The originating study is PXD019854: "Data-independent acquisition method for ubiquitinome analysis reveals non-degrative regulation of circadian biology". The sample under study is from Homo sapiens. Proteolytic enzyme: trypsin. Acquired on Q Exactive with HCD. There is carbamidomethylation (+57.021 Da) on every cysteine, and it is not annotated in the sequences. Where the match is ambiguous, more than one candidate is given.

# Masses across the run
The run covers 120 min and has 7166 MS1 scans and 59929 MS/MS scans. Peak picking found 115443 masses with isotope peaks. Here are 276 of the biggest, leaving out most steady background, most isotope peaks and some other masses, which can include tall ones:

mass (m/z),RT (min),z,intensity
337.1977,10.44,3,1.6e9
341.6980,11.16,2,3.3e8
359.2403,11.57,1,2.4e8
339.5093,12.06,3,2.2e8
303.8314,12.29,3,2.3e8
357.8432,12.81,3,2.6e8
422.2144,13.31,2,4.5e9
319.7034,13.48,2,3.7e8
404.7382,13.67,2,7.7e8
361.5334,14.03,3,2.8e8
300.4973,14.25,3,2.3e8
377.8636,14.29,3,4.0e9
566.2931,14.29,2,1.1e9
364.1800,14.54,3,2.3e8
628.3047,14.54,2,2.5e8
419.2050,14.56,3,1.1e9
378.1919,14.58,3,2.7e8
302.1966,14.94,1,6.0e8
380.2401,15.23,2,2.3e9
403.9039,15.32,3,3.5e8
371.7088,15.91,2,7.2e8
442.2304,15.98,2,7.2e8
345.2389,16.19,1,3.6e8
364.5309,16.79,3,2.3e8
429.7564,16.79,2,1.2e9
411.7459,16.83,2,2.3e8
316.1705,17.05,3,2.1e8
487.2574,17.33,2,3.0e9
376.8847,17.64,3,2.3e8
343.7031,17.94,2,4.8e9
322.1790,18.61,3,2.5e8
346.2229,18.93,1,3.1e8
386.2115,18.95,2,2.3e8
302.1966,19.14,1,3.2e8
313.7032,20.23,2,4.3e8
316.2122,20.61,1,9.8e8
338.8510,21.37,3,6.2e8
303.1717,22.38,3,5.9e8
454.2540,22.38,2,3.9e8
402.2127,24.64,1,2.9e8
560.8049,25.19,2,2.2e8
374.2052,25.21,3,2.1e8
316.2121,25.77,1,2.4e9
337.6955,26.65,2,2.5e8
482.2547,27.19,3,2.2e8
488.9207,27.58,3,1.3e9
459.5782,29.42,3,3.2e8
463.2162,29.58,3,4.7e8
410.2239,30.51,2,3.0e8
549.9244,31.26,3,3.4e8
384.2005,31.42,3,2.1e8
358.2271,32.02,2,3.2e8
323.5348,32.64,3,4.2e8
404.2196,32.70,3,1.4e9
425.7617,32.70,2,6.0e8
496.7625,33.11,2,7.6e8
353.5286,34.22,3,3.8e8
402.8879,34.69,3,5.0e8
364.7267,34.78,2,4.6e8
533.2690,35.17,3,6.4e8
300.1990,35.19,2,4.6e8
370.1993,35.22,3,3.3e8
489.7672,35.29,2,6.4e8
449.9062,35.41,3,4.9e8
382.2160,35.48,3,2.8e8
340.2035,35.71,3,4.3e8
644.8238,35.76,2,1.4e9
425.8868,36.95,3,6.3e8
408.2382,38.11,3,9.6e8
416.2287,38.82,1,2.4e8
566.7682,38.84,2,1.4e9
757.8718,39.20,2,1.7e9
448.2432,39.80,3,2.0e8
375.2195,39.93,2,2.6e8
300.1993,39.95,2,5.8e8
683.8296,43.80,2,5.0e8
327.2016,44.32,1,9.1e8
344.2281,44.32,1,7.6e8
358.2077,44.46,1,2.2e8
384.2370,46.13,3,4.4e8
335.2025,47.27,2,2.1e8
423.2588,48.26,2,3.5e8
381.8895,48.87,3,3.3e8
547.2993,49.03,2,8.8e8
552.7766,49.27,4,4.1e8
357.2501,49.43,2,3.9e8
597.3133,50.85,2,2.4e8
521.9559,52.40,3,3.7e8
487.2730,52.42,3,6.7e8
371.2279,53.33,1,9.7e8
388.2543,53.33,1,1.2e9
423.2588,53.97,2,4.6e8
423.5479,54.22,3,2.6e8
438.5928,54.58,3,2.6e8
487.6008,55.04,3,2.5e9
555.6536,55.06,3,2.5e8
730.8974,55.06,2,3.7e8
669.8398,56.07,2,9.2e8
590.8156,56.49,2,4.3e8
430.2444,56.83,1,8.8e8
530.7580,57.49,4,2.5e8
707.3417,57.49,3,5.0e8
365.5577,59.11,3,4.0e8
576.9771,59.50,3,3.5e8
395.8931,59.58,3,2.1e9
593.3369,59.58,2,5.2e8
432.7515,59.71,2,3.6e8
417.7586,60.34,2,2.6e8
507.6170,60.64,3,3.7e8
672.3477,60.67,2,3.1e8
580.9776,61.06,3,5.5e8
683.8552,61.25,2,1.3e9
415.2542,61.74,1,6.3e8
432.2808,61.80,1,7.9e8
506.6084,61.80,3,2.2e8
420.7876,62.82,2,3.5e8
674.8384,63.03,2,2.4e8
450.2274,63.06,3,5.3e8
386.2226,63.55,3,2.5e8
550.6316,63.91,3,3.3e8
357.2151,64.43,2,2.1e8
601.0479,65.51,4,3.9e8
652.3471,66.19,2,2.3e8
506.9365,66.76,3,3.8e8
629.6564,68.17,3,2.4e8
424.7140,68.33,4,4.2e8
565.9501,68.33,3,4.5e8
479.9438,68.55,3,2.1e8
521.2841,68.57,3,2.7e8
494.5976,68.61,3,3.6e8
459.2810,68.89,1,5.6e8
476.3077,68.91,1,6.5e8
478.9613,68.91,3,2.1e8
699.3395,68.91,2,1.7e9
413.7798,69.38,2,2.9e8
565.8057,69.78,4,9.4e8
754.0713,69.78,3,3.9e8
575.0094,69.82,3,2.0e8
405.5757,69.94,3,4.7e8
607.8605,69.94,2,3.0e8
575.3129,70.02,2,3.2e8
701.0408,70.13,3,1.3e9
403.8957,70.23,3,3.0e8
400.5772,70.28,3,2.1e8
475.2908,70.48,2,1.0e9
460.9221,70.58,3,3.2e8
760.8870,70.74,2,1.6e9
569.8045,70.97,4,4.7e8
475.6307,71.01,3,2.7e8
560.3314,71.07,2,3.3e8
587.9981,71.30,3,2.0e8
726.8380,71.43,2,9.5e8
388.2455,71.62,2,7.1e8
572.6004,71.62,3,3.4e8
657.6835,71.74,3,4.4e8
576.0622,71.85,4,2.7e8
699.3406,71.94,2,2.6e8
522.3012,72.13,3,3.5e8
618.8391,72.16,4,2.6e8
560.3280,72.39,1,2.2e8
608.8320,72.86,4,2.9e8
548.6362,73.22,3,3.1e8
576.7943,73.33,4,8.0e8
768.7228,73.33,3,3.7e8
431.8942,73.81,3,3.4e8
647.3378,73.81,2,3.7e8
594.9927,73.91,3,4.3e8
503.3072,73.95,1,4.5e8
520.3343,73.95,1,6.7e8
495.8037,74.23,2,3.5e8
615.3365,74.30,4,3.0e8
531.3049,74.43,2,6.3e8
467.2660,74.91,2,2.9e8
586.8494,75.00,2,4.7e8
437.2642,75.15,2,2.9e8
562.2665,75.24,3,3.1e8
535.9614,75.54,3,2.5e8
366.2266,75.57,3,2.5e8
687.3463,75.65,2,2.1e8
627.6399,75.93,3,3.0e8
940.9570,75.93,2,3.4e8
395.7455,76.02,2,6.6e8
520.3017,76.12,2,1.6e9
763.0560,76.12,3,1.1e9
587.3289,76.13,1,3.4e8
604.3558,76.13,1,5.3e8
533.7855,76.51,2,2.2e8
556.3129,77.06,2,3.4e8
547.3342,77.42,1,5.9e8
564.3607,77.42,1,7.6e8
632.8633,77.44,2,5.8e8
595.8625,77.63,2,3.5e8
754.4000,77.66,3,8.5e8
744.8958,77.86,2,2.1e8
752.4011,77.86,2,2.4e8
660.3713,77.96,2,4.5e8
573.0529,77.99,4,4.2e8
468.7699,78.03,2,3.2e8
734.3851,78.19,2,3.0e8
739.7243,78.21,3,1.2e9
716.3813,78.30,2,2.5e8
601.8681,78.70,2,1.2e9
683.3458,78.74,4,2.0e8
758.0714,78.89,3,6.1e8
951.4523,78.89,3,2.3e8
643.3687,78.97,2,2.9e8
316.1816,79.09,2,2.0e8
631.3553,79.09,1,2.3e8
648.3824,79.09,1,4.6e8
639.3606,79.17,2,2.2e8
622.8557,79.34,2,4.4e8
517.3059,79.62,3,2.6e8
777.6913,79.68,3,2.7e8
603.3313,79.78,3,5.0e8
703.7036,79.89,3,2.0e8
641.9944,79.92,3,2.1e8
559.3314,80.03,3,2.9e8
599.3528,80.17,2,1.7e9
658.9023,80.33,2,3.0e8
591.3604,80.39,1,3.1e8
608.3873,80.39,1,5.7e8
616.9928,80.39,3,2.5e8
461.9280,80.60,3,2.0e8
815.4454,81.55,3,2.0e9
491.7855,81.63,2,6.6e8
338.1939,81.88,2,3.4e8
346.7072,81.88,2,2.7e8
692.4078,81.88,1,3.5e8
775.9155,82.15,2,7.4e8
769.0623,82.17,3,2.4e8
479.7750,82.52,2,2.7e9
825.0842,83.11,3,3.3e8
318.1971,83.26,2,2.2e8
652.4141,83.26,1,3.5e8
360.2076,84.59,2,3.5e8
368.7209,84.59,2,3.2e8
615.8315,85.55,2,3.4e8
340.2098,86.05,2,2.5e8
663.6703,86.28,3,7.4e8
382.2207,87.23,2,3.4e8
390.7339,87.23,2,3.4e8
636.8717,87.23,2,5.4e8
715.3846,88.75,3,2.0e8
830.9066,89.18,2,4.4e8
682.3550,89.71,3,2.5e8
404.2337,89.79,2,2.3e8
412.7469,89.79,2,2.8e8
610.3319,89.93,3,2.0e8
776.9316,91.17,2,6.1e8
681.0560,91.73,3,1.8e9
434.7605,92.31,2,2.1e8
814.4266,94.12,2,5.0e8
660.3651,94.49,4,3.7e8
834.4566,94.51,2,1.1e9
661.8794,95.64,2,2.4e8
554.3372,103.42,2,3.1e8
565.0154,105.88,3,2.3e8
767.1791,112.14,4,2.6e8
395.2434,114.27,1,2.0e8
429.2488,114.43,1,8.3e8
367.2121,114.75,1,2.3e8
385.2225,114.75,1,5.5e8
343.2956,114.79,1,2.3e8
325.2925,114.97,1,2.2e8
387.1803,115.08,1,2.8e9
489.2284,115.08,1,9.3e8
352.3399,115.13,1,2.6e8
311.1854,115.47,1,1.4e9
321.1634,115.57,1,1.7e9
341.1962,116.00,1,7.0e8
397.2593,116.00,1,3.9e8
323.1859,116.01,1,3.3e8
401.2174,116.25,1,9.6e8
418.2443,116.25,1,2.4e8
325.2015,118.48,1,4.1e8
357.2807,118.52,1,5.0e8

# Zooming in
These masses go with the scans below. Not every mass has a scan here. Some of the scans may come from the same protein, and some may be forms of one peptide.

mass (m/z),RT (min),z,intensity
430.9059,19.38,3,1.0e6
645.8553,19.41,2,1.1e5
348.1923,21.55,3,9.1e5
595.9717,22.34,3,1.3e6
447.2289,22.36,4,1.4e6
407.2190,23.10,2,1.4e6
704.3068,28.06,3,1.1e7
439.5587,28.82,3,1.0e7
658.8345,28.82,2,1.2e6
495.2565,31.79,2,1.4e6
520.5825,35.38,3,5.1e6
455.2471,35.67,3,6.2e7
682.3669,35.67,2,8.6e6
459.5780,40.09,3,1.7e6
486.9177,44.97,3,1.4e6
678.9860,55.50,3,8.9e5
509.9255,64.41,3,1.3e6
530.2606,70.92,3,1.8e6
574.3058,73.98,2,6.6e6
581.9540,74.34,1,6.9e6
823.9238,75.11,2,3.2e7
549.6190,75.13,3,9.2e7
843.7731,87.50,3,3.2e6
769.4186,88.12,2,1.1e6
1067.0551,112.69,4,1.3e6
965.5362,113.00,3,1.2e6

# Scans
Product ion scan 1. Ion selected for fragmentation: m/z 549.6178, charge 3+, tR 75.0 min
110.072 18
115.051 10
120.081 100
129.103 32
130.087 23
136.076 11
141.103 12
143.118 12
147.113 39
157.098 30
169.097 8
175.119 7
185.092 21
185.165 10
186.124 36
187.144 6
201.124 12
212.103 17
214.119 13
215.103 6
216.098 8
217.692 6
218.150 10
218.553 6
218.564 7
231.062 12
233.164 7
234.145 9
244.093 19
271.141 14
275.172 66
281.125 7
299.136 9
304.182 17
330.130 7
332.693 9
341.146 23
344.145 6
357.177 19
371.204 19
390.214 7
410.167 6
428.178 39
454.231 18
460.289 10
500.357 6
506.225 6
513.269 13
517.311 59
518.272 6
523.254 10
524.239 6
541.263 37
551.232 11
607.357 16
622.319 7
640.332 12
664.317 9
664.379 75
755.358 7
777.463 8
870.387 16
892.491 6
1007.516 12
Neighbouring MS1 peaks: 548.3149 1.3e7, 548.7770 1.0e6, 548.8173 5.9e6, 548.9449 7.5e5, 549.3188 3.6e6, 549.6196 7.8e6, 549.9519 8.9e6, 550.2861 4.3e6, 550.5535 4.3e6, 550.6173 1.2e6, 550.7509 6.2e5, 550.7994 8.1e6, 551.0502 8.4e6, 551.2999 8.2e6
What it could be:
#1 SPNELVDDLFK[GG]GAK (confidence 99%)
From: NSFL1 cofactor p47 (NSFL1C, Q9UNZ2)
Peak labels:
- y1, 147.113
- y2, 218.150
- y3, 275.172
- y4, 517.311
- y5, 664.379
- y5(2+), 332.693
- y6, 777.463
- y7, 892.491
- y8, 1007.516
- b2, 185.092
- b3, 299.136
- b4, 428.178
- b5, 541.263
- b6, 640.332
- b7, 755.358
- b8, 870.387
- y1-H2O, 129.103
- y1-NH3, 130.087
- y2-NH3, 201.124
- b3-H2O, 281.125
- b4-H2O, 410.167
- b5-H2O, 523.254
- b5-NH3, 524.239
- b6-H2O, 622.319
- a2, 157.098
- a3, 271.141
- a5, 513.269
- int. PN, 212.103
- int. VD, 215.103
- int. NE-CO, 216.098
- int. DD, 231.062
- int. NE, 244.093
- int. VDD, 330.130
- int. PNE, 341.146
- int. DDL, 344.145
- int. NEL, 357.177
- int. K[GG]GA, 371.204
- int. FK[GG], 390.214
- int. PNEL, 454.231
- int. FK[GG]GA, 518.272
- immonium F, 120.081

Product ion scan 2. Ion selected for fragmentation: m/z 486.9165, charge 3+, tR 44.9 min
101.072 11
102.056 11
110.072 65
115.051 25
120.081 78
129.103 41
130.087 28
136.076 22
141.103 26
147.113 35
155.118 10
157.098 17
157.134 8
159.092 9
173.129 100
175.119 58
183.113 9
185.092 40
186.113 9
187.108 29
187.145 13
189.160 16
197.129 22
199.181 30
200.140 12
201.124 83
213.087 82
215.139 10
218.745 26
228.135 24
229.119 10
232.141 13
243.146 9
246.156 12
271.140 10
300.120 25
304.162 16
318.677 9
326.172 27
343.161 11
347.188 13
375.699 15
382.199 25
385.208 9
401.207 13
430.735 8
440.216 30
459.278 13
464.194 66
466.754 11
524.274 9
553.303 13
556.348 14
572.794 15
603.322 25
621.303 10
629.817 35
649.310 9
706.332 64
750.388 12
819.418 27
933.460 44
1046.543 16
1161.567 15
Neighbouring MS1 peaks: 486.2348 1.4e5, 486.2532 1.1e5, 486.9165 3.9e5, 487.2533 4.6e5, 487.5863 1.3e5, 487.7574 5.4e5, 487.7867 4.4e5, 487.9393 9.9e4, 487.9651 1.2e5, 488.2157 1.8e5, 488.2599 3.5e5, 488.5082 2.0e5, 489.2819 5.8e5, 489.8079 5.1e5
What it could be:
#1 ISPDLNIK[GG]CER (confidence 99%)
From: Cell division cycle-associated protein 2 (CDCA2, Q69YH5)
Peak labels:
- y1, 175.119
- y2, 304.162
- y3, 464.194
- y4, 706.332
- y5, 819.418
- y6, 933.460
- y7, 1046.543
- y8, 1161.567
- y9(2+), 629.817
- b2, 201.124
- y5-H2O(2+), 401.207
- y9-NH3(2+), 621.303
- b2-H2O, 183.113
- a2, 173.129
- int. SPD, 300.120
- int. PDL, 326.172
- int. DLN, 343.161
- int. PDLN, 440.216
- int. PDLNI, 553.303
- immonium E, 102.056

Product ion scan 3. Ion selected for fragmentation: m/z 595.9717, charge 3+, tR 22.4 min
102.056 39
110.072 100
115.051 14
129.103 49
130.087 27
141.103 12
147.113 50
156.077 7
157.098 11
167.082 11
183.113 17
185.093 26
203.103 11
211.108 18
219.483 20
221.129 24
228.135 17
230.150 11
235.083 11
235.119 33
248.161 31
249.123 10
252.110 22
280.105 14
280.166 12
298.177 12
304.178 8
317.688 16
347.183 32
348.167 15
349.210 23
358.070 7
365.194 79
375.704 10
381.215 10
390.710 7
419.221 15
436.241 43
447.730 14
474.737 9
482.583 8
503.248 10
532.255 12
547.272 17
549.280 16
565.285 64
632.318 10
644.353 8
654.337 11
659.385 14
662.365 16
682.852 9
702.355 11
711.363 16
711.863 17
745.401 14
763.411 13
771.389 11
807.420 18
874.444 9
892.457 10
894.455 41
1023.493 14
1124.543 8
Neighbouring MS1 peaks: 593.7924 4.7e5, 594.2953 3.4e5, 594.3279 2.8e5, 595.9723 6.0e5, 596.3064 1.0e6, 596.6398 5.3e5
What it could be:
#1 LNHPSLTESK[GG]ESTTK (confidence 99%)
From: Centromere protein R (ITGB3BP, Q13352)
Peak labels:
- y1, 147.113
- y2, 248.161
- y3, 349.210
- y4, 436.241
- y5, 565.285
- y6, 807.420
- y7, 894.455
- y7(2+), 447.730
- y8, 1023.493
- y9, 1124.543
- y12(2+), 711.363
- b2, 228.135
- b3, 365.194
- b5, 549.280
- b6, 662.365
- b7, 763.411
- b8, 892.457
- y1-H2O, 129.103
- y1-NH3, 130.087
- y2-H2O, 230.150
- y5-H2O, 547.272
- y8-H2O(2+), 503.248
- y12-H2O(2+), 702.355
- b2-NH3, 211.108
- b3-H2O, 347.183
- b3-NH3, 348.167
- b5-NH3, 532.255
- b6-H2O, 644.353
- b7-H2O, 745.401
- b8-H2O, 874.444
- int. PS-CO, 157.098
- int. PS-H2O, 167.082
- int. PS, 185.093
- int. TT, 203.103
- int. HP, 235.119
- int. NH, 252.110
- int. PSL-H2O, 280.166
- int. PSL, 298.177
- immonium E, 102.056
- immonium H, 110.072
- y12(2+) 13C, 711.863

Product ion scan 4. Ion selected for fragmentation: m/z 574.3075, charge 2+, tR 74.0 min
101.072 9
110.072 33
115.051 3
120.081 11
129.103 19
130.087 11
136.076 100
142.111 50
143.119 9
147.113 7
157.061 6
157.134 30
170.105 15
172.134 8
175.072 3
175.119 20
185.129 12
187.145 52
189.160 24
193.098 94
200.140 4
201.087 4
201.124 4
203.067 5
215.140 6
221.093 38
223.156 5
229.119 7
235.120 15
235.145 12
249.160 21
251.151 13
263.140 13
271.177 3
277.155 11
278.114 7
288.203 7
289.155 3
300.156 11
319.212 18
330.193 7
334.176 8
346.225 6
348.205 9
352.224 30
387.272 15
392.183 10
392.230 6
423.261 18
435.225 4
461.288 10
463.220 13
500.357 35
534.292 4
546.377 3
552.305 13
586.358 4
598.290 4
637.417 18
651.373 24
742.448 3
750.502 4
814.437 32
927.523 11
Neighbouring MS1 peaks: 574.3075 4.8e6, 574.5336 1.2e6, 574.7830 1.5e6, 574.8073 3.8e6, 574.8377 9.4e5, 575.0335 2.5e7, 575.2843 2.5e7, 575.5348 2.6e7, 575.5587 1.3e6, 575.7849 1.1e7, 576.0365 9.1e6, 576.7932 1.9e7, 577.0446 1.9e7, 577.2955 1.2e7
What it could be: unassigned

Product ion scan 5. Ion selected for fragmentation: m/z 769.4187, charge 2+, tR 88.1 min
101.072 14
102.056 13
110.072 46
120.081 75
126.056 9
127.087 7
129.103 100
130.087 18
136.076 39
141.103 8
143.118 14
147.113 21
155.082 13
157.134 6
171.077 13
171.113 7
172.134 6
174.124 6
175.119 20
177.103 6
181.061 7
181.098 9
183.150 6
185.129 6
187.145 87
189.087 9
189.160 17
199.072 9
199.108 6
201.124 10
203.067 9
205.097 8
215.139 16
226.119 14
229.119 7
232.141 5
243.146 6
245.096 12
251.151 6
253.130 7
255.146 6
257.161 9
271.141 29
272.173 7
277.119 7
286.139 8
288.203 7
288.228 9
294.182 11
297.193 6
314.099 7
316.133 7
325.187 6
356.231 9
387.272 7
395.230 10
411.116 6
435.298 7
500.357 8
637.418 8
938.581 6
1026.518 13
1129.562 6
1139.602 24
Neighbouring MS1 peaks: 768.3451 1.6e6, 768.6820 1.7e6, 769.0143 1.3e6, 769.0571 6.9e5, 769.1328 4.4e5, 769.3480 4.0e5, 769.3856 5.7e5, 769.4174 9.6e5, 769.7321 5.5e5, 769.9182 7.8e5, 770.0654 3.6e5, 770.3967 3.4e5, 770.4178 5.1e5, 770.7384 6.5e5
What it could be: unassigned

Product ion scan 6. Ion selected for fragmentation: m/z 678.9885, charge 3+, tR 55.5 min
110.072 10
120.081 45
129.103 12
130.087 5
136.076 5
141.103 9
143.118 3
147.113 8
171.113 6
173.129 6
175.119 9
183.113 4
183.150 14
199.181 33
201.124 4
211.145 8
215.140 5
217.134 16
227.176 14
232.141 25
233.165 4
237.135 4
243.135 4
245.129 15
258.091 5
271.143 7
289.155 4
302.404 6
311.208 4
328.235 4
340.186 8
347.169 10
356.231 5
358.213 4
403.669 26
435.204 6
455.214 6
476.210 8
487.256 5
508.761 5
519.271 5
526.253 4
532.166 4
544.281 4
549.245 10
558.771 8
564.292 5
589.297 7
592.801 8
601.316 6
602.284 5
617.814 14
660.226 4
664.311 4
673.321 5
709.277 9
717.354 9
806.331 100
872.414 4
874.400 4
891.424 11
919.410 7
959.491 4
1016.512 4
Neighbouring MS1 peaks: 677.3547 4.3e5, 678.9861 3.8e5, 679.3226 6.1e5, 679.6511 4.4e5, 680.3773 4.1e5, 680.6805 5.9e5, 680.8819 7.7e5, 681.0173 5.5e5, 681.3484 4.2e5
What it could be:
#1 FPIEDASNK[GG]LPCNCGAK (confidence 99%)
From: Histone-lysine N-methyltransferase 2A (KMT2A, Q03164) (or a close relative)
Peak labels:
- y1, 147.113
- y4, 435.204
- y5, 549.245
- y6, 709.277
- y7, 806.331
- y7(2+), 403.669
- y8, 919.410
- b2, 245.129
- b3, 358.213
- b4, 487.256
- b5, 602.284
- b6, 673.321
- b8, 874.400
- b9(2+), 558.771
- y1-H2O, 129.103
- y1-NH3, 130.087
- y2-NH3, 201.124
- a2, 217.134
- int. PI-CO, 183.150
- int. PI, 211.145
- int. IE-CO, 215.140
- int. IE, 243.135
- int. PC, 258.091
- int. K[GG]L-CO, 328.235
- int. PIE, 340.186
- int. K[GG]L, 356.231
- int. PIED, 455.214
- int. PIEDA, 526.253
- int. PCNC, 532.166
- int. PCNCGA, 660.226
- immonium F, 120.081

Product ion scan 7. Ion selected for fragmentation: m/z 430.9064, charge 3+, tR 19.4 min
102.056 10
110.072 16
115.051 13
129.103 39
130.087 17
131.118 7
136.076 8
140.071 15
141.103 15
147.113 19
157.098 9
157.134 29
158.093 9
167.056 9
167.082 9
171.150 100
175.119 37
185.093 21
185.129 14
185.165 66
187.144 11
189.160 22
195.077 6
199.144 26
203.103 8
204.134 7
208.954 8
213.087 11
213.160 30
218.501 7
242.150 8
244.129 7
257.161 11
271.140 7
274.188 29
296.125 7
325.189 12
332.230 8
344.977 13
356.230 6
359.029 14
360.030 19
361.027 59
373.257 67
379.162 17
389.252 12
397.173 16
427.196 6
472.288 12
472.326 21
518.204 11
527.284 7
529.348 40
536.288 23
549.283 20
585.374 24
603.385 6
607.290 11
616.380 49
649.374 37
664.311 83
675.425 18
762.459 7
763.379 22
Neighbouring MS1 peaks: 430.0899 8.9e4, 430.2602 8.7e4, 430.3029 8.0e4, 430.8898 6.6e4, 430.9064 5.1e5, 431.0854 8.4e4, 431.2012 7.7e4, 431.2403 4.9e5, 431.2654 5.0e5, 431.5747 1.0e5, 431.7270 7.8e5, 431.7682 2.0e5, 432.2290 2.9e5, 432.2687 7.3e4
What it could be:
#1 ETTTK[GG]SGVVVR (confidence 98%)
From: Thyrotropin-releasing hormone-degrading ectoenzyme (TRHDE, Q9UKU6)
Peak labels:
- y1, 175.119
- y2, 274.188
- y3, 373.257
- y4, 472.326
- y5, 529.348
- y6, 616.380
- y1-NH3, 158.093
- y2-NH3, 257.161
- y3-NH3, 356.230
- b2-H2O, 213.087
- a1, 102.056
- a2, 203.103
- int. SGV, 244.129

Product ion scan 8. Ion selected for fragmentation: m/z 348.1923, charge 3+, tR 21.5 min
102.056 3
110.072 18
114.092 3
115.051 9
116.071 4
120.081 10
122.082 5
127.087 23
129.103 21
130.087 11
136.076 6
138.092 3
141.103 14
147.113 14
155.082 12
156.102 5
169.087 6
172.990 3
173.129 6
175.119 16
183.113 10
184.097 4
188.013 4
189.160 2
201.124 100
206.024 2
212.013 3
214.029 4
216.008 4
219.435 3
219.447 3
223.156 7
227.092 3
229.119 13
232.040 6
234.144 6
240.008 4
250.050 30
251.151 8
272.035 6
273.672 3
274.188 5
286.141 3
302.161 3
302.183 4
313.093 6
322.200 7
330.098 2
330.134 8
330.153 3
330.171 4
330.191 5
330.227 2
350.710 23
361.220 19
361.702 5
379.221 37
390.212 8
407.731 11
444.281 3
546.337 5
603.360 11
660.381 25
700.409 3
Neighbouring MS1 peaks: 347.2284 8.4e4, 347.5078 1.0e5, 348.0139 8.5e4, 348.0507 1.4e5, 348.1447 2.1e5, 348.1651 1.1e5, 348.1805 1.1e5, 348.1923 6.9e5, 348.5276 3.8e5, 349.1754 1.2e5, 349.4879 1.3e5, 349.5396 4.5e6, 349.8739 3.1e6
What it could be:
#1 DLGPGK[GG]SVR (confidence 99%)
From: Agrin (AGRN, O00468)
Peak labels:
- y1, 175.119
- y2, 274.188
- y3, 361.220
- y4, 603.360
- y4(2+), 302.183
- y5, 660.381
- y6(2+), 379.221
- y7(2+), 407.731
- b2, 229.119
- b3, 286.141
- a2, 201.124

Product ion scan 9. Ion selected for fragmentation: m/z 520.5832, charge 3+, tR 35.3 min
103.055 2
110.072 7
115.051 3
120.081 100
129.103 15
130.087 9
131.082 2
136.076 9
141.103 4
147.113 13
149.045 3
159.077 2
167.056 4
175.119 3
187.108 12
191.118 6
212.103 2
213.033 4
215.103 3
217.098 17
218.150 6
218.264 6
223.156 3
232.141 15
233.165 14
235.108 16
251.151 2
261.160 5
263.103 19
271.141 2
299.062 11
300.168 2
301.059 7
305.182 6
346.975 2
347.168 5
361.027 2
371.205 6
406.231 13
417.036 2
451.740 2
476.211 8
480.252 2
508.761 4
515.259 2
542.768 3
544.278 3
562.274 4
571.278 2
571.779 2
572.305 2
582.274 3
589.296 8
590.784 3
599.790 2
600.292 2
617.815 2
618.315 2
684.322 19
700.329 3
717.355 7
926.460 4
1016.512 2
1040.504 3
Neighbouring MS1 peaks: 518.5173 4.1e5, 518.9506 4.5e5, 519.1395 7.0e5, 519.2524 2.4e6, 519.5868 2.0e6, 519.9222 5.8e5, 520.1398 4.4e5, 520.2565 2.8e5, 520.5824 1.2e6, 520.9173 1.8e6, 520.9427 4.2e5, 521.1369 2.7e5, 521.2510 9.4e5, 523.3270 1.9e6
What it could be:
#1 FDVGTNK[GG]YDTSAK (confidence 99%)
From: Phosphatidylinositol 4,5-bisphosphate 5-phosphatase A (INPP5J, Q15735)
Peak labels:
- y1, 147.113
- y2, 218.150
- y3, 305.182
- y4, 406.231
- y6, 684.322
- y7, 926.460
- y8, 1040.504
- y9(2+), 571.278
- y10(2+), 599.790
- b2, 263.103
- y1-H2O, 129.103
- y1-NH3, 130.087
- y9-H2O(2+), 562.274
- y10-H2O(2+), 590.784
- a2, 235.108
- int. GT-CO, 131.082
- int. GT, 159.077
- int. DV-CO, 187.108
- int. DV, 215.103
- int. GTNK[GG], 515.259
- immonium F, 120.081
- immonium Y, 136.076
- y9(2+) 13C, 571.779
- y10(2+) 13C, 600.292

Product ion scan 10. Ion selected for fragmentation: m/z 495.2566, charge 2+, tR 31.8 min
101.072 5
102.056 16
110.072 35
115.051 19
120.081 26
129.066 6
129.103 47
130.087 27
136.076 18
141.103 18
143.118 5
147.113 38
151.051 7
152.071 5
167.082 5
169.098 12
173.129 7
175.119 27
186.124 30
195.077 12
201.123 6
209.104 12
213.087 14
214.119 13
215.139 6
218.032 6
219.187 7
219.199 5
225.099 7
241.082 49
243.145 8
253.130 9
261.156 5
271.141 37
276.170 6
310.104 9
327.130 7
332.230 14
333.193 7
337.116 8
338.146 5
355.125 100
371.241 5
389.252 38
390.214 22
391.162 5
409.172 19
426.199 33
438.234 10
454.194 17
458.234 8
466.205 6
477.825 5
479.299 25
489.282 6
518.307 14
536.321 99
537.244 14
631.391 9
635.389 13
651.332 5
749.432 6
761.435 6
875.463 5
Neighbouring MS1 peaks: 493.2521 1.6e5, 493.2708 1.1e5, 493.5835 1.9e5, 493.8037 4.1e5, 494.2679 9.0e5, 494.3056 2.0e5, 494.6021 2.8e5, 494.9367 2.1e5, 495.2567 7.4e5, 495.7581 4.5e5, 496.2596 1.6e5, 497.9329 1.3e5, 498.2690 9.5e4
What it could be:
#1 [Gln->pyro-Glu]-QENVFK[GG]K (confidence 99%)
From: Agrin (AGRN, O00468)
Peak labels:
- y1, 147.113
- y2, 389.252
- y3, 536.321
- y4, 635.389
- y5, 749.432
- b2, 241.082
- b3, 355.125
- b4, 454.194
- y1-H2O, 129.103
- y1-NH3, 130.087
- y2-H2O, 371.241
- y3-H2O, 518.307
- b3-H2O, 337.116
- a2, 213.087
- a3, 327.130
- a4, 426.199
- int. NV-CO, 186.124
- int. NV, 214.119
- int. FK[GG], 390.214
- int. VFK[GG], 489.282
- immonium Q, 101.072
- immonium E, 102.056
- immonium F, 120.081

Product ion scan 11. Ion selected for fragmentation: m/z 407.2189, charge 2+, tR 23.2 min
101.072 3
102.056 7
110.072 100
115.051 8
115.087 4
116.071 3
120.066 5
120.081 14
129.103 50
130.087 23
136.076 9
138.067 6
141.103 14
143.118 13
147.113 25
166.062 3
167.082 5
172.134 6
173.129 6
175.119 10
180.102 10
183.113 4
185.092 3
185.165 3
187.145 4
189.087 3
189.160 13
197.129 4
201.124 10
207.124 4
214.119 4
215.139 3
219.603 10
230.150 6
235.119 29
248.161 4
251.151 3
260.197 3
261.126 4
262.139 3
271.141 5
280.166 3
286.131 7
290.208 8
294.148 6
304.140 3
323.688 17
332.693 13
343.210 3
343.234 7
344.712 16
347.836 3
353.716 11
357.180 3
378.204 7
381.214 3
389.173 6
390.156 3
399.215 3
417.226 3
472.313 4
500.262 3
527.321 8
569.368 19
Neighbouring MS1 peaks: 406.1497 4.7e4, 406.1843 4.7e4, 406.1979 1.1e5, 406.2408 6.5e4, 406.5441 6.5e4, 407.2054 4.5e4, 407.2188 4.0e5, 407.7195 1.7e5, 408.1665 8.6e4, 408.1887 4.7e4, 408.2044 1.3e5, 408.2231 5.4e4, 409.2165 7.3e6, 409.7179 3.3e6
What it could be: none found

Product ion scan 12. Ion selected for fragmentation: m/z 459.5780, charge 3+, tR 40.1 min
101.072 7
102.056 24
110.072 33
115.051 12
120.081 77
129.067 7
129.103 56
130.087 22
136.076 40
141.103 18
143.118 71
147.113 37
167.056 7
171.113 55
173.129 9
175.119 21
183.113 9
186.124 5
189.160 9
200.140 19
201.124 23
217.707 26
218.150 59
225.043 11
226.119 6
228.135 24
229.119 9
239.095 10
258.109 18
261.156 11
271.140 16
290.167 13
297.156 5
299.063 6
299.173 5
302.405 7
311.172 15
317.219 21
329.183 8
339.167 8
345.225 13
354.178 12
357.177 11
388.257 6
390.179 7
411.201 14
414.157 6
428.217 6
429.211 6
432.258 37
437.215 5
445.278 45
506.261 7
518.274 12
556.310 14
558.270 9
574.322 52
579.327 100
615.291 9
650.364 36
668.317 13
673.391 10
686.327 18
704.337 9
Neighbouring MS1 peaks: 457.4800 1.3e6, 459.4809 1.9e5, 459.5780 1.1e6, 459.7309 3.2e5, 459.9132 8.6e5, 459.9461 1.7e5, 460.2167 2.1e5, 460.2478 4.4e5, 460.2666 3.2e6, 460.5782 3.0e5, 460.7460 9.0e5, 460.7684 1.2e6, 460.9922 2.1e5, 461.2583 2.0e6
What it could be:
#1 EGK[GG]FGAVEGAVAK (confidence 99%)
From: Prostaglandin E synthase 2 (PTGES2, Q9H7Z7)
Peak labels:
- y1, 147.113
- y2, 218.150
- y3, 317.219
- y4, 388.257
- y5, 445.278
- y6, 574.322
- y7, 673.391
- b3, 429.211
- b6, 704.337
- y1-H2O, 129.103
- y1-NH3, 130.087
- y2-H2O, 200.140
- y2-NH3, 201.124
- y6-H2O, 556.310
- b3-H2O, 411.201
- b4-H2O, 558.270
- b5-H2O, 615.291
- b6-H2O, 686.327
- a1, 102.056
- int. GAV, 228.135
- int. EGA, 258.109
- int. GAVA, 299.173
- int. GAVE, 357.177
- int. K[GG]FGA, 518.274
- immonium F, 120.081

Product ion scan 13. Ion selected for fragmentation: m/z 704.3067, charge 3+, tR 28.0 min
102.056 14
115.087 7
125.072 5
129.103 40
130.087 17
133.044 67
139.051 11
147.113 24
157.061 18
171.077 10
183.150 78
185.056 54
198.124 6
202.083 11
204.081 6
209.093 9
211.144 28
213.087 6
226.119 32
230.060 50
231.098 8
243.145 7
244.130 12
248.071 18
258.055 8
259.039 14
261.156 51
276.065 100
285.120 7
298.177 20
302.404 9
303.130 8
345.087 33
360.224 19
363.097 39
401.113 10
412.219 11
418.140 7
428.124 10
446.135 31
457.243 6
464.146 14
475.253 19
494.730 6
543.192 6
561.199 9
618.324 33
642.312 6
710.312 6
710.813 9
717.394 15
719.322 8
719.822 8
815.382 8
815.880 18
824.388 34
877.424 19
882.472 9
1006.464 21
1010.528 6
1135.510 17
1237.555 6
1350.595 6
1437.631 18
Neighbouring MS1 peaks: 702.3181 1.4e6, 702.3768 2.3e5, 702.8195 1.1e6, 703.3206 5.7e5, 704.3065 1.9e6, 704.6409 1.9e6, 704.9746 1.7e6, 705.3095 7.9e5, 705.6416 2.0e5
What it could be:
#1 CDSTPISNTEECK[GG]DVNK (confidence 99%)
From: A disintegrin and metalloproteinase with thrombospondin motifs 6 (ADAMTS6, Q9UKP5)
Peak labels:
- y1, 147.113
- y2, 261.156
- y3, 360.224
- y4, 475.253
- y5, 717.394
- y6, 877.424
- y7, 1006.464
- y8, 1135.510
- y10, 1350.595
- y11, 1437.631
- y11(2+), 719.322
- y13(2+), 824.388
- b2, 276.065
- b3, 363.097
- b4, 464.146
- b5, 561.199
- y1-H2O, 129.103
- y1-NH3, 130.087
- y2-H2O, 243.145
- y2-NH3, 244.130
- y4-H2O, 457.243
- y7-H2O(2+), 494.730
- y11-H2O(2+), 710.312
- y11-NH3(2+), 710.813
- y13-H2O(2+), 815.382
- y13-NH3(2+), 815.880
- b2-H2O, 258.055
- b3-H2O, 345.087
- b4-H2O, 446.135
- b5-H2O, 543.192
- a1, 133.044
- a2, 248.071
- int. PI-CO, 183.150
- int. SN, 202.083
- int. PI, 211.144
- int. TE-H2O, 213.087
- int. TE, 231.098
- int. SNT-H2O, 285.120
- int. PIS, 298.177
- int. SNT, 303.130
- int. PISN, 412.219
- int. PISNTE, 642.312
- immonium E, 102.056
- y11(2+) 13C, 719.822

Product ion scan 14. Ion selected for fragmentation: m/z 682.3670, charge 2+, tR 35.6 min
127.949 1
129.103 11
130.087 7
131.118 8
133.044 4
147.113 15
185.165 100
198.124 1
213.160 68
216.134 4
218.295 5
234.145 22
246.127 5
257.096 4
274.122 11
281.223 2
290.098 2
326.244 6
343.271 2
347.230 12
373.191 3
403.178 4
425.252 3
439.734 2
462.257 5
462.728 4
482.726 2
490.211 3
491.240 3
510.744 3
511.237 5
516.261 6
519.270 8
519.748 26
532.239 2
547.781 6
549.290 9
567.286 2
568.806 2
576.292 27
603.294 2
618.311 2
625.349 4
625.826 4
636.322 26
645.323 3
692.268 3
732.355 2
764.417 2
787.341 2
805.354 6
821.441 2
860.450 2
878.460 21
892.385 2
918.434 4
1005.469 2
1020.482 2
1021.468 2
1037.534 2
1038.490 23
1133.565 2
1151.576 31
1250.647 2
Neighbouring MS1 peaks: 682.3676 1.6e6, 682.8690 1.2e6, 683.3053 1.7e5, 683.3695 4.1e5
What it could be:
#1 IVLCK[GG]SSDLSK (confidence 99%)
From: A disintegrin and metalloproteinase with thrombospondin motifs 6 (ADAMTS6, Q9UKP5)
Peak labels:
- y1, 147.113
- y2, 234.145
- y3, 347.230
- y4, 462.257
- y5, 549.290
- y6, 636.322
- y7, 878.460
- y7(2+), 439.734
- y8, 1038.490
- y8(2+), 519.748
- y9, 1151.576
- y9(2+), 576.292
- y10, 1250.647
- y10(2+), 625.826
- b2, 213.160
- b3, 326.244
- y1-H2O, 129.103
- y1-NH3, 130.087
- y2-H2O, 216.134
- y6-H2O, 618.311
- y7-H2O, 860.450
- y8-H2O, 1020.482
- y8-NH3, 1021.468
- y8-H2O(2+), 510.744
- y8-NH3(2+), 511.237
- y9-H2O, 1133.565
- y9-H2O(2+), 567.286
- a2, 185.165
- int. LC-CO, 246.127
- int. LC, 274.122
- int. SSD, 290.098
- int. VLC, 373.191
- int. CK[GG], 403.178
- int. CK[GG]S, 490.211
- int. LCK[GG], 516.261
- int. K[GG]SSD, 532.239
- int. LCK[GG]S, 603.294
- immonium C(cam), 133.044

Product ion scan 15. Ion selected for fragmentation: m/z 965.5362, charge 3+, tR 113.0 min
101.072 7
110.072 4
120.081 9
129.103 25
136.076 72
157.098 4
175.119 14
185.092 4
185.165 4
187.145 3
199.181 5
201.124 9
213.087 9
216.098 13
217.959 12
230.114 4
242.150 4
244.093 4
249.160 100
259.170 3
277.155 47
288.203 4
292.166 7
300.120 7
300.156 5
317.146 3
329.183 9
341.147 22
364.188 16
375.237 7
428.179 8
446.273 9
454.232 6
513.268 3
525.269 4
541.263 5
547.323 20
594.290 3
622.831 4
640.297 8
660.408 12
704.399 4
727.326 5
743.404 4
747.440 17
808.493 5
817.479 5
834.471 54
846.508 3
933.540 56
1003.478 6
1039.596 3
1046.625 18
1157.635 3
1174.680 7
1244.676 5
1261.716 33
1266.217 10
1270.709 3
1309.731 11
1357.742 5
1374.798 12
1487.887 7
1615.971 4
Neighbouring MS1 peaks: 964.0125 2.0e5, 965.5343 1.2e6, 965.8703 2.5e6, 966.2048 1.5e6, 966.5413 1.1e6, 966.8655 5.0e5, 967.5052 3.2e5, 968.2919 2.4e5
What it could be:
#1 LGVECPSHASINRLVVQVVSSITASLR selected as M+2 (confidence 90%)
From: Tubulin alpha chain-like 3 (TUBAL3, A6NHL2)
Peak labels:
- y1, 175.119
- y2, 288.203
- y3, 375.237
- y4, 446.273
- y5, 547.323
- y6, 660.408
- y7, 747.440
- y8, 834.471
- y9, 933.540
- immonium Q, 101.072
- immonium H, 110.072

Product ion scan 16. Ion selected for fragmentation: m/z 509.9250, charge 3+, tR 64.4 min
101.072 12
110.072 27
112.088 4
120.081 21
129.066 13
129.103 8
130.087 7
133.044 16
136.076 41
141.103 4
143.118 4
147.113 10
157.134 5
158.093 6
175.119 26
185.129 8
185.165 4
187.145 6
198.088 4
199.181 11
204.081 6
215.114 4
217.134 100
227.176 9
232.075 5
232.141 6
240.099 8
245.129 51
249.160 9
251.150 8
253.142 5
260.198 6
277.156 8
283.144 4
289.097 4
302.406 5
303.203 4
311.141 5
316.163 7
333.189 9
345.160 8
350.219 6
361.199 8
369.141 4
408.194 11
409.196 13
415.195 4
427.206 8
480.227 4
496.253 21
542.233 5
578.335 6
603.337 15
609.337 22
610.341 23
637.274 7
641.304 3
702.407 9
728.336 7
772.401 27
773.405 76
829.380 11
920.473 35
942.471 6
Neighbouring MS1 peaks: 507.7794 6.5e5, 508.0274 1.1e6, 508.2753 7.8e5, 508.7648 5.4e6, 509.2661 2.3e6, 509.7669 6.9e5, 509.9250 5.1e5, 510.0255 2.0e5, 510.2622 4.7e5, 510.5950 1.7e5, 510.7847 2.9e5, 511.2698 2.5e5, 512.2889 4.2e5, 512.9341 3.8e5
What it could be:
#1 GACALLLTSVDHDR (confidence 99%)
From: Rho GTPase-activating protein 7 (DLC1, Q96QB1)
Peak labels:
- y1, 175.119
- y3, 427.206
- y4, 542.233
- y5, 641.304
- y6, 728.336
- y7, 829.380
- y7(2+), 415.195
- y8, 942.471
- b2, 129.066
- b3, 289.097
- y1-NH3, 158.093
- y3-H2O, 409.196
- a2, 101.072
- immonium H, 110.072
- immonium R-NH3, 112.088
- immonium C(cam), 133.044

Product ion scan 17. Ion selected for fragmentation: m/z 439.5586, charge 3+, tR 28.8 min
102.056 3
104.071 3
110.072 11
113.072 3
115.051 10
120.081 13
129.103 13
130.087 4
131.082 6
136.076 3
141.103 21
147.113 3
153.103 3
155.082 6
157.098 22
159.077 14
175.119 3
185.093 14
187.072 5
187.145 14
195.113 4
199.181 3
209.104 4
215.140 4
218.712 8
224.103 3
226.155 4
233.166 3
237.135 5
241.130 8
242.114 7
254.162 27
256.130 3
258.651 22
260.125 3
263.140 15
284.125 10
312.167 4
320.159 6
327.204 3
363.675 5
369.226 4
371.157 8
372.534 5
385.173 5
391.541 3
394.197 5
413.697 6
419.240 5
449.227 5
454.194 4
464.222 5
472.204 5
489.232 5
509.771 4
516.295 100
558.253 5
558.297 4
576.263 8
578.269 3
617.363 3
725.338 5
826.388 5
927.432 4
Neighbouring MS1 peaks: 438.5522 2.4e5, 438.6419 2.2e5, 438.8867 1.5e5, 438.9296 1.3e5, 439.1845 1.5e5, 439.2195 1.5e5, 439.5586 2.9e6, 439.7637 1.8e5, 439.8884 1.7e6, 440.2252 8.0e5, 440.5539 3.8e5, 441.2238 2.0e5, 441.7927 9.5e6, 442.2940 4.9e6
What it could be:
#1 SPGETSK[GG]PRPF (confidence 99%)
From: NSFL1 cofactor p47 (NSFL1C, Q9UNZ2)
Peak labels:
- y2, 263.140
- y3, 419.240
- y4, 516.295
- y4(2+), 258.651
- b2, 185.093
- b3, 242.114
- b4, 371.157
- b5, 472.204
- b3-H2O, 224.103
- b5-H2O, 454.194
- a2, 157.098
- int. PG, 155.082
- int. GE-CO, 159.077
- int. GE, 187.072
- int. PR, 254.162
- int. PGE, 284.125
- int. PGET, 385.173
- immonium E, 102.056
- immonium F, 120.081

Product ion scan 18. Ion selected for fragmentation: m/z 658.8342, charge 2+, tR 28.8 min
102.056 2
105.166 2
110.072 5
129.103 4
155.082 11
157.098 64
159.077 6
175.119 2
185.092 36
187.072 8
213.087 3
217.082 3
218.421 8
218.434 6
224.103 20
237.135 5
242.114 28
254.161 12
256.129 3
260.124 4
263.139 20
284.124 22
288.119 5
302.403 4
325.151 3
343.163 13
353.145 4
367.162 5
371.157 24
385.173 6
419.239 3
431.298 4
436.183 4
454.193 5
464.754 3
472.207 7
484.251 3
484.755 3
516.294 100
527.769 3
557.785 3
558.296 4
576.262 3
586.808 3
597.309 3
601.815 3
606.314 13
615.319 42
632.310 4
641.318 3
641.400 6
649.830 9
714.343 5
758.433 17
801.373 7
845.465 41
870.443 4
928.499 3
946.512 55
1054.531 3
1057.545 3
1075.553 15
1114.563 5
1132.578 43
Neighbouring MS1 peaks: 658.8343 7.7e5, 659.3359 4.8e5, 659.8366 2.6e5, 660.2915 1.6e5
The same neutral mass as scan 17, at another charge and at about the same time. Shared peaks include that scan's b2, b3, b4, b5, y2, y3 and y4.
What it could be:
#1 SPGETSK[GG]PRPF (confidence 99%)
From: NSFL1 cofactor p47 (NSFL1C, Q9UNZ2)
Peak labels:
- y2, 263.139
- y3, 419.239
- y4, 516.294
- y5, 758.433
- y6, 845.465
- y7, 946.512
- y8, 1075.553
- y9, 1132.578
- y10(2+), 615.319
- b2, 185.092
- b3, 242.114
- b4, 371.157
- b5, 472.207
- b7, 801.373
- b9, 1054.531
- b9(2+), 527.769
- y7-H2O, 928.499
- y7-H2O(2+), 464.754
- y8-H2O, 1057.545
- y9-H2O, 1114.563
- y9-H2O(2+), 557.785
- y10-H2O(2+), 606.314
- b3-H2O, 224.103
- b4-H2O, 353.145
- b5-H2O, 454.193
- a2, 157.098
- a4, 343.163
- precursor-H2O(2+), 649.830
- int. PG, 155.082
- int. GE-CO, 159.077
- int. GE, 187.072
- int. PR, 254.161
- int. PGE, 284.124
- int. GET, 288.119
- int. PGET, 385.173
- int. PGETSK[GG], 714.343
- immonium E, 102.056

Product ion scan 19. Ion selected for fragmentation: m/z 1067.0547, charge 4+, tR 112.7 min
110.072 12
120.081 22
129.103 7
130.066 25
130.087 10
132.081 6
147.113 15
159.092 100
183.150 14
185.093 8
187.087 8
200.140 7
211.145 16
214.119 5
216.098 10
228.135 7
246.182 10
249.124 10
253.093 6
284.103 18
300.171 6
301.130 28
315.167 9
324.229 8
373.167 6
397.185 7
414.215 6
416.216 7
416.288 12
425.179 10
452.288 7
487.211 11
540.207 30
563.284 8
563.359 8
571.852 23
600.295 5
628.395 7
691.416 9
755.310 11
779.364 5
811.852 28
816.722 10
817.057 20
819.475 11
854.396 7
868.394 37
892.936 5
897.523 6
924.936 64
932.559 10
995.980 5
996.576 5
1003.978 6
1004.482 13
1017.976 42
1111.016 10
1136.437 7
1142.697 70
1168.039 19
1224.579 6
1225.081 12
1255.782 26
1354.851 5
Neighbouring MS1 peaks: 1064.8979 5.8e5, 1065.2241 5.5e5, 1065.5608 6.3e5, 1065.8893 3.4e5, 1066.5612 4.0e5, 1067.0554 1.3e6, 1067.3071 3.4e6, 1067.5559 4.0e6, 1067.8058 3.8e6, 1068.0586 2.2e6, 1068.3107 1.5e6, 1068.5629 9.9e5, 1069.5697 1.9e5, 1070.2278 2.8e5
What it could be:
#1 SEAHDPNM[Oxidation]THPEFLILWWNIFTTNVLPLLQQFGLVK (confidence 99%)
From: Glycogenin-1 (GYG1, P46976)
Peak labels:
- y1, 147.113
- y2, 246.182
- y4, 416.288
- y5, 563.359
- y6, 691.416
- y7, 819.475
- y8, 932.559
- y10, 1142.697
- y10(2+), 571.852
- y11, 1255.782
- y11(2+), 628.395
- y12, 1354.851
- b4, 425.179
- b5, 540.207
- b10, 1136.437
- b13(2+), 755.310
- b14(2+), 811.852
- b15(2+), 868.394
- b16(2+), 924.936
- b17(2+), 1017.976
- b18(2+), 1111.016
- b19(2+), 1168.039
- b20(2+), 1224.579
- b20(3+), 816.722
- y1-H2O, 129.103
- y1-NH3, 130.087
- a4, 397.185
- int. LP-CO, 183.150
- int. NI-CO, 200.140
- int. LP, 211.145
- int. NV, 214.119
- int. TN, 216.098
- int. NI, 228.135
- int. FT, 249.124
- int. HD, 253.093
- int. LW, 300.171
- int. WN, 301.130
- int. TNV, 315.167
- int. LPL, 324.229
- int. WW, 373.167
- int. WNI, 414.215
- int. TTNV, 416.216
- int. PLLQ, 452.288
- int. WWN, 487.211
- int. LWWN, 600.295
- immonium H, 110.072
- immonium F, 120.081
- immonium W, 159.092
- b20(3+) 13C, 817.057
- b20(2+) 13C, 1225.081

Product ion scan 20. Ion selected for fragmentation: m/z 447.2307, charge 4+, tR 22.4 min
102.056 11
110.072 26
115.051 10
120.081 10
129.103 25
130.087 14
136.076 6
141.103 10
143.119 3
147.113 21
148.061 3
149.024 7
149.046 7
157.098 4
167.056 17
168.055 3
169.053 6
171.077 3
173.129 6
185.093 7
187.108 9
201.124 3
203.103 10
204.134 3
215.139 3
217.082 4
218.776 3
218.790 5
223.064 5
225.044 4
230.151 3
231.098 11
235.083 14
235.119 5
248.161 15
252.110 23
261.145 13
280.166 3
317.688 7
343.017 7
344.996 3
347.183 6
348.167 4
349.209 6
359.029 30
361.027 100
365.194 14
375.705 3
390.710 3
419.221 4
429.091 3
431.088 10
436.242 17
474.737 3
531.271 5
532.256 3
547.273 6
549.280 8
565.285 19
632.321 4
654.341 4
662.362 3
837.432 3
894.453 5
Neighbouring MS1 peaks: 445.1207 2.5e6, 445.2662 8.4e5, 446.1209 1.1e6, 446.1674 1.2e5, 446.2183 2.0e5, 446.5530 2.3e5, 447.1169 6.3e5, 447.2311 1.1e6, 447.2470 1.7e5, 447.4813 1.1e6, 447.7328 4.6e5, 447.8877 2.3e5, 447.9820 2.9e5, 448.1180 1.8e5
The same neutral mass as scan 3, in a different charge state and at about the same time. Shared peaks include scan 3's b5, b6, y1, y2, y3, y4, y5 and y7.
What it could be:
#1 LNHPSLTESK[GG]ESTTK (confidence 99%)
From: Centromere protein R (ITGB3BP, Q13352)
Peak labels:
- y1, 147.113
- y2, 248.161
- y3, 349.209
- y4, 436.242
- y5, 565.285
- y7, 894.453
- b3, 365.194
- b5, 549.280
- b6, 662.362
- b14(3+), 547.273
- y1-H2O, 129.103
- y1-NH3, 130.087
- y2-H2O, 230.151
- b3-H2O, 347.183
- b3-NH3, 348.167
- b5-H2O, 531.271
- b5-NH3, 532.256
- immonium E, 102.056
- immonium H, 110.072

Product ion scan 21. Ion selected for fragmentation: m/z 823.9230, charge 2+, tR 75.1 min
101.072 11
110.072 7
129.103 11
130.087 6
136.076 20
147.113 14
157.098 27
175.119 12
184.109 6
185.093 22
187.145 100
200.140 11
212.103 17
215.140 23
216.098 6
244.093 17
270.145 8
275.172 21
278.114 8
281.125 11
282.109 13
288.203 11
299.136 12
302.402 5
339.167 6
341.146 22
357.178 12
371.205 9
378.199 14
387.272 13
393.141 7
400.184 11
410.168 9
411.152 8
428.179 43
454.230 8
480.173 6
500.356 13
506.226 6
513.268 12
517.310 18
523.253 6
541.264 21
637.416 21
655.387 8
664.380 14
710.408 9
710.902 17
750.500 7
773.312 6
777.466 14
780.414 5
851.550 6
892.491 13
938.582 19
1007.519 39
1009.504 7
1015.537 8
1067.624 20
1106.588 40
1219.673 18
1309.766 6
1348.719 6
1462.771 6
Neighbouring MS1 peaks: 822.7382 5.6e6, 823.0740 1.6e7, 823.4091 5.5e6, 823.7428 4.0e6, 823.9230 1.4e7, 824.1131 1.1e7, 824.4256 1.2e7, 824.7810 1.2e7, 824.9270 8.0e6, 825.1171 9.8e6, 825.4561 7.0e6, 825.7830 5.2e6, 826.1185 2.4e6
The same neutral mass as scan 1, at another charge and at about the same time. Shared peaks include that scan's b5, y1, y3, y4, y5, y6, y7 and y8.
What it could be:
#1 SPNELVDDLFK[GG]GAK (confidence 99%)
From: NSFL1 cofactor p47 (NSFL1C, Q9UNZ2)
Peak labels:
- y1, 147.113
- y3, 275.172
- y4, 517.310
- y5, 664.380
- y6, 777.466
- y7, 892.491
- y8, 1007.519
- y9, 1106.588
- y10, 1219.673
- y11, 1348.719
- y12, 1462.771
- y13(2+), 780.414
- b2, 185.093
- b3, 299.136
- b4, 428.179
- b5, 541.264
- y1-H2O, 129.103
- y1-NH3, 130.087
- y2-H2O, 200.140
- b3-H2O, 281.125
- b3-NH3, 282.109
- b4-H2O, 410.168
- b4-NH3, 411.152
- b5-H2O, 523.253
- a2, 157.098
- a4, 400.184
- a5, 513.268
- int. PN-CO, 184.109
- int. PN, 212.103
- int. NE-CO, 216.098
- int. NE, 244.093
- int. NEL-H2O, 339.167
- int. PNE, 341.146
- int. NEL, 357.178
- int. K[GG]GA, 371.205
- int. PNEL, 454.230

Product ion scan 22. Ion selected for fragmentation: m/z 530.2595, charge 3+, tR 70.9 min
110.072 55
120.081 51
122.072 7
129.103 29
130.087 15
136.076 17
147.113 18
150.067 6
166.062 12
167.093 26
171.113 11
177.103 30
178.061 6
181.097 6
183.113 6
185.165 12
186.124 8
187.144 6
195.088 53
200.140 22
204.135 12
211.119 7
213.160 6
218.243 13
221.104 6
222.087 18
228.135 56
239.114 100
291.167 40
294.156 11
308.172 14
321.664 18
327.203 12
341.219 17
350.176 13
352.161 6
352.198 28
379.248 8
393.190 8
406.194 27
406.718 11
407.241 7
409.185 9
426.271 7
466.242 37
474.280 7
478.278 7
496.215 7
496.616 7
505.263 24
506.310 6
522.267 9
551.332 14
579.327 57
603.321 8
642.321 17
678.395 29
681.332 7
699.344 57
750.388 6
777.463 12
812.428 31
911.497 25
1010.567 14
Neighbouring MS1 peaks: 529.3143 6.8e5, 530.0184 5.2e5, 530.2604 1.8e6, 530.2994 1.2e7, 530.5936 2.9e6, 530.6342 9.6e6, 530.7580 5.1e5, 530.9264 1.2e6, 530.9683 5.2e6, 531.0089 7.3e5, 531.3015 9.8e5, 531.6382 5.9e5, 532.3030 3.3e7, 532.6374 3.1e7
What it could be:
#1 GFPTICYFEK[GG]GR (confidence 35%)
From: Protein disulfide-isomerase A5 (PDIA5, Q14554), if the peptide is right
Peak labels:
- y3, 474.280
- y4, 603.321
- y5, 750.388
- a2, 177.103
- immonium F, 120.081
- immonium Y, 136.076

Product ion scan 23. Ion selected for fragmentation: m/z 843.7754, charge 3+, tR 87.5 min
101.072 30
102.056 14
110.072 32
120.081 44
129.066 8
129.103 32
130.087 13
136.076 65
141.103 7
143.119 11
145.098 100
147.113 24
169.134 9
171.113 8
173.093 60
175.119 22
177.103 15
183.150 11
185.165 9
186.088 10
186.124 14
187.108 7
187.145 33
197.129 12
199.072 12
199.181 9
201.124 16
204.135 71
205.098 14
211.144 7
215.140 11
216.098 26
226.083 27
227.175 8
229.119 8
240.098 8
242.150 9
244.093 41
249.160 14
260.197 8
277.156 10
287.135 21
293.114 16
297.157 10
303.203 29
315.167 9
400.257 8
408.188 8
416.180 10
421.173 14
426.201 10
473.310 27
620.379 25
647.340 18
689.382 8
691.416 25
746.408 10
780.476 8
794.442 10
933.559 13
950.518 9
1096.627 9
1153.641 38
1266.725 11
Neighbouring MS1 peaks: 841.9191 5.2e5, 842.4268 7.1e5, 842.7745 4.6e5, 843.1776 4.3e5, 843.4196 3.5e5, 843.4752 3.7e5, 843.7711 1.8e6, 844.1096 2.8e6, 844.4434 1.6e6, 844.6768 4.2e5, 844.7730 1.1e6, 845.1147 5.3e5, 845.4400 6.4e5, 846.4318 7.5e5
What it could be:
#1 TANEGGSLLYEQLGYK[GG]AFGLVGK (confidence 99%)
From: Sodium-coupled neutral amino acid symporter 2 (SLC38A2, Q96QD8)
Peak labels:
- y1, 147.113
- y2, 204.135
- y3, 303.203
- y5, 473.310
- y6, 620.379
- y7, 691.416
- y8, 933.559
- y9, 1096.627
- y10, 1153.641
- y11, 1266.725
- b2, 173.093
- b3, 287.135
- b4, 416.180
- y1-H2O, 129.103
- y1-NH3, 130.087
- y2-H2O, 186.124
- y2-NH3, 187.108
- y12-NH3(2+), 689.382
- a2, 145.098
- int. LG-CO, 143.119
- int. LG, 171.113
- int. FG-CO, 177.103
- int. AN, 186.088
- int. LL-CO, 199.181
- int. SL, 201.124
- int. FG, 205.098
- int. NE-CO, 216.098
- int. NE-H2O, 226.083
- int. LL, 227.175
- int. QL, 242.150
- int. NE, 244.093
- int. LY-CO, 249.160
- int. LY, 277.156
- int. YE, 293.114
- int. GGSL, 315.167
- int. YEQ, 421.173
- immonium Q, 101.072
- immonium E, 102.056
- immonium F, 120.081
- immonium Y, 136.076

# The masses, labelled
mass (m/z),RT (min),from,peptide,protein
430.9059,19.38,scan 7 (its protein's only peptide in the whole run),ETTTK[GG]SGVVVR,TRHDE (rests on one peptide)
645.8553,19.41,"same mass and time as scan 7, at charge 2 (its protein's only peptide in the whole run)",ETTTK[GG]SGVVVR,TRHDE (rests on one peptide)
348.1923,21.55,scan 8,DLGPGK[GG]SVR,AGRN
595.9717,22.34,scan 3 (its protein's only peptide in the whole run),LNHPSLTESK[GG]ESTTK,ITGB3BP (rests on one peptide)
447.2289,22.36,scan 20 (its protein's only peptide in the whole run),LNHPSLTESK[GG]ESTTK,ITGB3BP (rests on one peptide)
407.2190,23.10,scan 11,unknown,-
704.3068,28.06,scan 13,CDSTPISNTEECK[GG]DVNK,ADAMTS6
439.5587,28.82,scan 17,SPGETSK[GG]PRPF,NSFL1C
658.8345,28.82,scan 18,SPGETSK[GG]PRPF,NSFL1C
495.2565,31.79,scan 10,[Gln->pyro-Glu]-QENVFK[GG]K,AGRN
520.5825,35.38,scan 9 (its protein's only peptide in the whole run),FDVGTNK[GG]YDTSAK,INPP5J (rests on one peptide)
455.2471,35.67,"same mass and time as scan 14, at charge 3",IVLCK[GG]SSDLSK,ADAMTS6
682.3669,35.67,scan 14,IVLCK[GG]SSDLSK,ADAMTS6
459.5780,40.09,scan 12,EGK[GG]FGAVEGAVAK,PTGES2
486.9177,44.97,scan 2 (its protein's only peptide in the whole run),ISPDLNIK[GG]CER,CDCA2 (rests on one peptide)
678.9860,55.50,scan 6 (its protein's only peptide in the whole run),FPIEDASNK[GG]LPCNCGAK,KMT2A (or a close relative) (rests on one peptide)
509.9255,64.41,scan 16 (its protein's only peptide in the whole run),GACALLLTSVDHDR,DLC1 (rests on one peptide)
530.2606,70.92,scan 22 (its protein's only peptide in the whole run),GFPTICYFEK[GG]GR (only a guess),"PDIA5, if the peptide is right (rests on one peptide)"
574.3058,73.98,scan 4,unknown,-
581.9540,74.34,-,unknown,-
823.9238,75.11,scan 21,SPNELVDDLFK[GG]GAK,NSFL1C
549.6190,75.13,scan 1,SPNELVDDLFK[GG]GAK,NSFL1C
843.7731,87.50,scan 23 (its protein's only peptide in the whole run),TANEGGSLLYEQLGYK[GG]AFGLVGK,SLC38A2 (rests on one peptide)
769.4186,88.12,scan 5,unknown,-
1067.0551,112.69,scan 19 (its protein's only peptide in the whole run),SEAHDPNM[Oxidation]THPEFLILWWNIFTTNVLPLLQQFGLVK,GYG1 (rests on one peptide)
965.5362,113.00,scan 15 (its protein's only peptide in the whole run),LGVECPSHASINRLVVQVVSSITASLR selected as M+2,TUBAL3 (rests on one peptide)

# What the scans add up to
- Scans 1, 17, 18 and 21: 2 peptides of NSFL1 cofactor p47 (NSFL1C, Q9UNZ2). These scans cover residues 114-127 and 140-150 of its 370 residues.
- Scans 8 and 10: 2 peptides of Agrin (AGRN, O00468). These scans cover residues 306-312 and 1193-1201 of its 2068 residues.
- Scans 13 and 14: 2 peptides of A disintegrin and metalloproteinase with thrombospondin motifs 6 (ADAMTS6, Q9UKP5). These scans cover residues 983-993 and 1072-1088 of its 1117 residues.